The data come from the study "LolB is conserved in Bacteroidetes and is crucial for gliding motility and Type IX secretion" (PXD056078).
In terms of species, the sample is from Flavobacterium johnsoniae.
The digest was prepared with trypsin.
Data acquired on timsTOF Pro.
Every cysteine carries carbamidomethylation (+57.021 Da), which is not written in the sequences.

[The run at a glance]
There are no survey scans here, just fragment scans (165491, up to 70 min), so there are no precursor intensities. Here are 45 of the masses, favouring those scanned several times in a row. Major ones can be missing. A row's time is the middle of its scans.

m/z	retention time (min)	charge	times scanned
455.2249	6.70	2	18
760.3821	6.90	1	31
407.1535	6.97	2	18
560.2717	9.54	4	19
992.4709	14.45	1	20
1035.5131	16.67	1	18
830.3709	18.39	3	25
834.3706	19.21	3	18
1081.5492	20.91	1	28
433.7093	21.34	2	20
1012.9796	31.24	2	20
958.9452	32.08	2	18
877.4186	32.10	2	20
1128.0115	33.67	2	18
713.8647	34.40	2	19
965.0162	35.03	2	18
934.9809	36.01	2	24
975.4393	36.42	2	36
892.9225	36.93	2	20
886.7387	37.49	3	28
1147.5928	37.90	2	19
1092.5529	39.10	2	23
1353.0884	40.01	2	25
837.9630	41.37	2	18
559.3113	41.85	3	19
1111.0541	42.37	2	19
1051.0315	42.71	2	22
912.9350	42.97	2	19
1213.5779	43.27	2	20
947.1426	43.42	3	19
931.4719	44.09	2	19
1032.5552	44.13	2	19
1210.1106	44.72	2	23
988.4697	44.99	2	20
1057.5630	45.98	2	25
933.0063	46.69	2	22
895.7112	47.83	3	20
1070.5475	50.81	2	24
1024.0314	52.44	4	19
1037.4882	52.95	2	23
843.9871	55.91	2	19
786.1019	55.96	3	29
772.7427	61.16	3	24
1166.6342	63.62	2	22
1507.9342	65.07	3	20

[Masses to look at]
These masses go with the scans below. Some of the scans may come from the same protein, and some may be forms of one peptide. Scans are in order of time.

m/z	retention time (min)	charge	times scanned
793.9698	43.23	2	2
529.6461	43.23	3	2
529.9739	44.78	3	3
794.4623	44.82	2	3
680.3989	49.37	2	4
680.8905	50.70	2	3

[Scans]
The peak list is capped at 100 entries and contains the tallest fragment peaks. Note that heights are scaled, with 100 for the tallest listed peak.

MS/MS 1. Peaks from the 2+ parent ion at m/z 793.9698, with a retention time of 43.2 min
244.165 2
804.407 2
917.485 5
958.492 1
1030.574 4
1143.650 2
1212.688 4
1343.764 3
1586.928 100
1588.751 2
Proposed peptides:
1. ARYENGILLLSIPK	0.90
From: Heat shock protein Hsp20 (Fjoh_4413, A5FBJ9)
Ion assignments: y_2 at 244.165 | b_7 at 804.407 | b_8 at 917.485 | b_9 at 1030.574 | b_10 at 1143.650 | b_11-H2O at 1212.688 | b_12 at 1343.764 | prec at 1586.928

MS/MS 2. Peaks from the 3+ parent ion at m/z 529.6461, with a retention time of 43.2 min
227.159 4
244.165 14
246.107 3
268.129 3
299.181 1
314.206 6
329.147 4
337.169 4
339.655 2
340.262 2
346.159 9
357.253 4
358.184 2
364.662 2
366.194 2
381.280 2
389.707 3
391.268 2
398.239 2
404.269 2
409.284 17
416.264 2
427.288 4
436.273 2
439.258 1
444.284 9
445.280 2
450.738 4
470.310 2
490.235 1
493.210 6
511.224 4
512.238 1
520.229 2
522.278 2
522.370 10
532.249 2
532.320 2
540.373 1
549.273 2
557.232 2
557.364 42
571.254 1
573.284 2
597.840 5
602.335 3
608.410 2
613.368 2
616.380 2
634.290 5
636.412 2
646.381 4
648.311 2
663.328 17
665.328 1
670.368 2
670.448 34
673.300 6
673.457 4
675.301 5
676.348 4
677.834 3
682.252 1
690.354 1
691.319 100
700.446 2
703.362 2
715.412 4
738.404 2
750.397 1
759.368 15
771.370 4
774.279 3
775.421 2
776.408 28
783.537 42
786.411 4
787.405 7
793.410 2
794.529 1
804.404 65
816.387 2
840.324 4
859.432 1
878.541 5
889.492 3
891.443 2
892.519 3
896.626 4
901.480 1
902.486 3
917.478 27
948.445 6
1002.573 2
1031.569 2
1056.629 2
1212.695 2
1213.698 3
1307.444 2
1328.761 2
The same neutral mass as scan 1, at another charge and at about the same time. Recurring here: that scan's b_7, b_8 and y_2.
Proposed peptides:
1. ARYENGILLLSIPK	0.99
From: Heat shock protein Hsp20 (Fjoh_4413, A5FBJ9)
Ion assignments: y_2 at 244.165 | LLS internal at 314.206 | ILL internal at 340.262 | b_6 2+ at 346.159 | y_3 at 357.253 | NGIL internal at 398.239 | y_4 at 444.284 | b_8-NH3 2+ at 450.738 | y_5 at 557.364 | b_5 at 634.290 | y_6 at 670.448 | b_6-H2O at 673.300 | b_6 at 691.319 | a_7 at 776.408 | y_7 at 783.537 | b_7 at 804.404 | a_8 at 889.492 | y_8 at 896.626 | b_8 at 917.478 | b_11-H2O at 1212.695 | b_11-H2O isotope at 1213.698

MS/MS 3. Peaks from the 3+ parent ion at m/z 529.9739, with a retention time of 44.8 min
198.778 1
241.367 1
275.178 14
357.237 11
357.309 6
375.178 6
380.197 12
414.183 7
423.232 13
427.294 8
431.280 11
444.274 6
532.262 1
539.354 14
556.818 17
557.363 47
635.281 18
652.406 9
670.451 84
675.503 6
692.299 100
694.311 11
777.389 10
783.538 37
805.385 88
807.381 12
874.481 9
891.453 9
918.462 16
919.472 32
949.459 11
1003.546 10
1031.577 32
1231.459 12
Against scan 2, the neutral mass is about 0.98 Da heavier. The peaks in common include that scan's y_4, y_5, y_6 and y_7. Shifted by that mass: that scan's b_5 to 635.281, b_6 to 692.299, b_7 to 805.385, b_8 to 918.462.
Proposed peptides:
1. ARYEN(+0.98)GILLLSIPK	0.85
From: Heat shock protein Hsp20 (Fjoh_4413, A5FBJ9)
Ion assignments: LLLS internal at 427.294 | y_4 at 444.274 | y_5-H2O at 539.354 | y_5 at 557.363 | b_5 at 635.281 | y_6 at 670.451 | b_6 at 692.299 | a_7 at 777.389 | y_7 at 783.538 | b_7 at 805.385 | b_8 at 918.462

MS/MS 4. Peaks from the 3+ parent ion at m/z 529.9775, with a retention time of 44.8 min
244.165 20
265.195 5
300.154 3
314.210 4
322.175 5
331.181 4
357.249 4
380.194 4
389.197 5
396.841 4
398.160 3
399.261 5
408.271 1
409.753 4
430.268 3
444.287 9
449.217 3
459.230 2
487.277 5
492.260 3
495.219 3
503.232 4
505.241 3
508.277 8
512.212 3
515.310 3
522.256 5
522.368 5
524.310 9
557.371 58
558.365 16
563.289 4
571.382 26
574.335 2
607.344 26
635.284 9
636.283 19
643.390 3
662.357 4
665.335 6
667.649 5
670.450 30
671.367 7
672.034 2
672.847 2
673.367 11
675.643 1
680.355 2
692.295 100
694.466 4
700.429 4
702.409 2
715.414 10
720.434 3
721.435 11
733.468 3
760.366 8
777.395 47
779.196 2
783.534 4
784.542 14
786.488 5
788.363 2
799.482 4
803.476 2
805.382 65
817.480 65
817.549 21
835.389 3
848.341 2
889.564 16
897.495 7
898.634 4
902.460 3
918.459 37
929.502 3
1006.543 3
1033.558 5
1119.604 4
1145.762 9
The same precursor as scan 3 and at about the same time. Shared peaks include scan 3's b_5, b_6, b_7, b_8, y_5, y_6 and y_7.
Proposed peptides:
1. ARYEN(+0.98)GILLLSIPK	0.95
From: Heat shock protein Hsp20 (Fjoh_4413, A5FBJ9)
Ion assignments: y_2 at 244.165 | LLS internal at 314.210 | y_3 at 357.249 | y_4 at 444.287 | RYE internal at 449.217 | b_4-NH3 at 503.232 | y_5 at 557.371 | b_11-H2O 2+ at 607.344 | b_5 at 635.284 | y_6 at 670.450 | b_6 at 692.295 | y_7 at 783.534 | b_7-NH3 at 788.363 | b_7 at 805.382 | b_8 at 918.459

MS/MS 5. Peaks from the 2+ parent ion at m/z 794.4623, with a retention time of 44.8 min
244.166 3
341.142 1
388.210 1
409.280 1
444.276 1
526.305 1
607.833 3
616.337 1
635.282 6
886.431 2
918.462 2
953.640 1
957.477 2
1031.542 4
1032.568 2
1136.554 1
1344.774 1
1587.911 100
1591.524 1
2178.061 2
The same neutral mass as scan 4, at another charge and at about the same time. Recurring here: that scan's b_5, b_8, y_2 and y_4.
Proposed peptides:
1. ARYEN(+0.98)GILLLSIPK	0.85
From: Heat shock protein Hsp20 (Fjoh_4413, A5FBJ9)
Ion assignments: y_2 at 244.166 | y_4 at 444.276 | b_11-NH3 2+ at 607.833 | b_11 2+ at 616.337 | b_5 at 635.282 | b_8 at 918.462 | y_9 at 953.640 | b_9 at 1031.542 | b_12 at 1344.774 | prec at 1587.911

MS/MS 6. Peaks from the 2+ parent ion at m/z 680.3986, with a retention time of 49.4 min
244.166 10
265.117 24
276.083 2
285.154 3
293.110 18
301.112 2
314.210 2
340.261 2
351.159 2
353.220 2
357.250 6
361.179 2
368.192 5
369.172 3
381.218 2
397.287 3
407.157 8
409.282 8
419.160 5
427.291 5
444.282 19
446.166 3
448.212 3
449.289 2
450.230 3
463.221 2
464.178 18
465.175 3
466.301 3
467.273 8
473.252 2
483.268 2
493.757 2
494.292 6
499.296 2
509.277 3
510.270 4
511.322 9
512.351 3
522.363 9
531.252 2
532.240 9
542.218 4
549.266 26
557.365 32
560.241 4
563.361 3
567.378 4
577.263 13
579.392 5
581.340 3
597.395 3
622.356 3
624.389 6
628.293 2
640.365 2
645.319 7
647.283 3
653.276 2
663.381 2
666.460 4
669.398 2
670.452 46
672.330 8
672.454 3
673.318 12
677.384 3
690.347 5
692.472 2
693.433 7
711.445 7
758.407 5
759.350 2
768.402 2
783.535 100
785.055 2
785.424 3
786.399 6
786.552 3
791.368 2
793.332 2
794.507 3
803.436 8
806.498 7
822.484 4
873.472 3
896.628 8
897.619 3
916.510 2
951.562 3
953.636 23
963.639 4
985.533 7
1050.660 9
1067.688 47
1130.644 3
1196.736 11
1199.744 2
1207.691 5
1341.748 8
Compared with scan 2, the neutral mass is about 227.13 Da lighter. The peaks in common include that scan's y_2, y_3, y_4, y_5, y_6, y_7 and y_8. Shifted by that mass: scan 2's b_5 to 407.157 (b_3 here), b_6 to 464.178 (b_4 here), b_7 to 577.263 (b_5 here), b_8 to 690.347 (b_6 here).
Proposed peptides:
1. YENGILLLSIPK	0.99
From: Heat shock protein Hsp20 (Fjoh_4413, A5FBJ9)
Ion assignments: y_2 at 244.166 | a_2 at 265.117 | NGI internal at 285.154 | b_2 at 293.110 | ENG internal at 301.112 | LLS internal at 314.210 | ILL internal at 340.261 | y_3 at 357.250 | b_3 at 407.157 | LLLS internal at 427.291 | y_4 at 444.282 | b_4-H2O at 446.166 | b_4 at 464.178 | a_5 at 549.266 | y_5 at 557.365 | b_5-NH3 at 560.241 | b_5 at 577.263 | y_6 at 670.452 | b_6-H2O at 672.330 | b_6-NH3 at 673.318 | b_6 at 690.347 | y_7 at 783.535 | b_7-H2O at 785.424 | b_7-NH3 at 786.399 | b_7 at 803.436 | y_8 at 896.628 | b_8 at 916.510 | y_9 at 953.636 | b_9-H2O at 985.533 | y_10-NH3 at 1050.660 | y_10 at 1067.688 | y_11 at 1196.736

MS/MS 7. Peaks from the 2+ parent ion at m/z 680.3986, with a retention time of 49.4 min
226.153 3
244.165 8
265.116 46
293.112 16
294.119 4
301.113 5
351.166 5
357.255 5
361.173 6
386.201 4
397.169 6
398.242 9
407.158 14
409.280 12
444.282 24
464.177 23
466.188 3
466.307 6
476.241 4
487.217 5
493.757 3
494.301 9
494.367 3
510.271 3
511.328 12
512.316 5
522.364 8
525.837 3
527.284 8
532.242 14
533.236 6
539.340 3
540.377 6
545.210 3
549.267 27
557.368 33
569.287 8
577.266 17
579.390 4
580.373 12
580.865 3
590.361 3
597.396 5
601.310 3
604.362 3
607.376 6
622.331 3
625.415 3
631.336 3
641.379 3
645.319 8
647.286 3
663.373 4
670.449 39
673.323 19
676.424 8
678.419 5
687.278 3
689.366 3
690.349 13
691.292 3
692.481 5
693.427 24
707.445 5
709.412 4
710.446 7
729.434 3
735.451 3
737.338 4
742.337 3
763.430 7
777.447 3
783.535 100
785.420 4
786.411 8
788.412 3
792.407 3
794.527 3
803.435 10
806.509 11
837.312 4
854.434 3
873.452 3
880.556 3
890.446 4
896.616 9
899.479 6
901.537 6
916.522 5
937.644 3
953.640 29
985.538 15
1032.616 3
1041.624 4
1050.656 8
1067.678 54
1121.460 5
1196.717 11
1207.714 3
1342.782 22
The same precursor as scan 6 and at about the same time. Recurring here: scan 6's y_4, y_5, y_6, y_7, y_8, y_9, y_10 and y_11.
Proposed peptides:
1. YENGILLLSIPK	0.99
From: Heat shock protein Hsp20 (Fjoh_4413, A5FBJ9)
Ion assignments: y_2-H2O at 226.153 | y_2 at 244.165 | a_2 at 265.116 | b_2 at 293.112 | ENG internal at 301.113 | y_3 at 357.255 | NGIL internal at 398.242 | b_3 at 407.158 | y_4 at 444.282 | b_4 at 464.177 | y_10-NH3 2+ at 525.837 | a_5 at 549.267 | y_5 at 557.368 | b_5 at 577.266 | y_11-NH3 2+ at 590.361 | y_6 at 670.449 | b_6-NH3 at 673.323 | b_6 at 690.349 | y_7 at 783.535 | b_7-H2O at 785.420 | b_7-NH3 at 786.411 | b_7 at 803.435 | y_8 at 896.616 | b_8-NH3 at 899.479 | b_8 at 916.522 | y_9 at 953.640 | b_9-H2O at 985.538 | y_10-NH3 at 1050.656 | y_10 at 1067.678 | y_11 at 1196.717

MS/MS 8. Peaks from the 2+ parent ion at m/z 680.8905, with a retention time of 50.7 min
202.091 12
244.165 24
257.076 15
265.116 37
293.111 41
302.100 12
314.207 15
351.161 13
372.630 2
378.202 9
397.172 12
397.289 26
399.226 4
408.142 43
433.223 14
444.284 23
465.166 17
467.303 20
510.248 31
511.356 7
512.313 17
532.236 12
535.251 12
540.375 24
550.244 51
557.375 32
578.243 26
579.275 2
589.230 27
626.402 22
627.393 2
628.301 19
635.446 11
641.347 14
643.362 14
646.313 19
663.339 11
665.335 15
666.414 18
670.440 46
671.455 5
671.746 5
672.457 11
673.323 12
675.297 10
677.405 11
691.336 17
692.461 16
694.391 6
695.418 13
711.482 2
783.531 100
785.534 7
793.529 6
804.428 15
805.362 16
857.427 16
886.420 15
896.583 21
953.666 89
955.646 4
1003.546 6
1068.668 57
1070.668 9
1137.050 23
Against scan 6, the neutral mass is about 0.98 Da heavier. Shared peaks include scan 6's b_2, y_2, y_4, y_5, y_6 and y_7. Moved by the same mass: scan 6's b_3 to 408.142, b_4 to 465.166, b_5 to 578.243, b_6 to 691.336, b_7 to 804.428.
Proposed peptides:
1. YEN(+0.98)GILLLSIPK	0.99
From: Heat shock protein Hsp20 (Fjoh_4413, A5FBJ9)
Ion assignments: y_2 at 244.165 | a_2 at 265.116 | b_2 at 293.111 | EN(+0.98)G internal at 302.100 | LLS internal at 314.207 | N(+0.98)GIL internal at 399.226 | b_3 at 408.142 | y_4 at 444.284 | b_4 at 465.166 | y_5 at 557.375 | b_5 at 578.243 | a_6 at 663.339 | y_6 at 670.440 | b_6-H2O at 673.323 | b_6 at 691.336 | y_7 at 783.531 | b_7 at 804.428 | y_10 at 1068.668

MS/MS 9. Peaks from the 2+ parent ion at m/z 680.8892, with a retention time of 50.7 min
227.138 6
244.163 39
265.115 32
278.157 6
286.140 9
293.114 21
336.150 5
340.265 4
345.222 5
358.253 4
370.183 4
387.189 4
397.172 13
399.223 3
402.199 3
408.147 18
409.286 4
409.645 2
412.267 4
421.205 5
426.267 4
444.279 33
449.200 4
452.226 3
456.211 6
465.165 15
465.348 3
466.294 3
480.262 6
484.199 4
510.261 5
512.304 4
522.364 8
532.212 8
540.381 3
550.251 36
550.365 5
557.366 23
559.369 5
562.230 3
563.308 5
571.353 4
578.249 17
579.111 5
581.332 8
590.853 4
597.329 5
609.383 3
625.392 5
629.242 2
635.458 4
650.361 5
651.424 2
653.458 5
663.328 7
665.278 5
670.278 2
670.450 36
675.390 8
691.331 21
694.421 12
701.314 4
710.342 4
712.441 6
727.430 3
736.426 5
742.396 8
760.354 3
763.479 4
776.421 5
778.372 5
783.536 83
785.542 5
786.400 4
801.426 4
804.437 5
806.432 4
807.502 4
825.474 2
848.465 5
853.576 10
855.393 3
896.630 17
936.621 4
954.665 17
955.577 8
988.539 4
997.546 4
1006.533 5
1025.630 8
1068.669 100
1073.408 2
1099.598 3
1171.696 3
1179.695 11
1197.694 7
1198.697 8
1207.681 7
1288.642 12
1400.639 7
Same precursor as scan 8 and at about the same time. The peaks in common include scan 8's b_5, b_6, y_2, y_4, y_5, y_6, y_7 and y_10.
Proposed peptides:
1. YEN(+0.98)GILLLSIPK	0.99
From: Heat shock protein Hsp20 (Fjoh_4413, A5FBJ9)
Ion assignments: y_2-NH3 at 227.138 | y_2 at 244.163 | a_2 at 265.115 | N(+0.98)GI internal at 286.140 | b_2 at 293.114 | N(+0.98)GIL internal at 399.223 | b_3 at 408.147 | y_4-H2O at 426.267 | y_4 at 444.279 | b_4 at 465.165 | a_5 at 550.251 | y_5 at 557.366 | b_5 at 578.249 | y_11-NH3 2+ at 590.853 | y_6 at 670.450 | b_6 at 691.331 | y_7 at 783.536 | b_7-H2O at 786.400 | y_8 at 896.630 | y_9-NH3 at 936.621 | y_10 at 1068.669 | b_10-H2O at 1099.598 | y_11-H2O at 1179.695 | y_11 at 1197.694 | y_11 isotope at 1198.697

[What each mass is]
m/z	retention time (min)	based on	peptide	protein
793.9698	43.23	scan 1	ARYENGILLLSIPK	Heat shock protein Hsp20 (A5FBJ9)
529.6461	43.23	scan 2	ARYENGILLLSIPK	Heat shock protein Hsp20 (A5FBJ9)
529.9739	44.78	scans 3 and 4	ARYEN(+0.98)GILLLSIPK	Heat shock protein Hsp20 (A5FBJ9)
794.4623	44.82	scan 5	ARYEN(+0.98)GILLLSIPK	Heat shock protein Hsp20 (A5FBJ9)
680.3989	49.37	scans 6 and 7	YENGILLLSIPK	Heat shock protein Hsp20 (A5FBJ9)
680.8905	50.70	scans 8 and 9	YEN(+0.98)GILLLSIPK	Heat shock protein Hsp20 (A5FBJ9)

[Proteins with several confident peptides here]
- Scans 1, 2, 3, 4, 5, 6, 7, 8 and 9: 2 peptides of Heat shock protein Hsp20 (Fjoh_4413, A5FBJ9). These scans cover residues 122-135 of its 150 residues.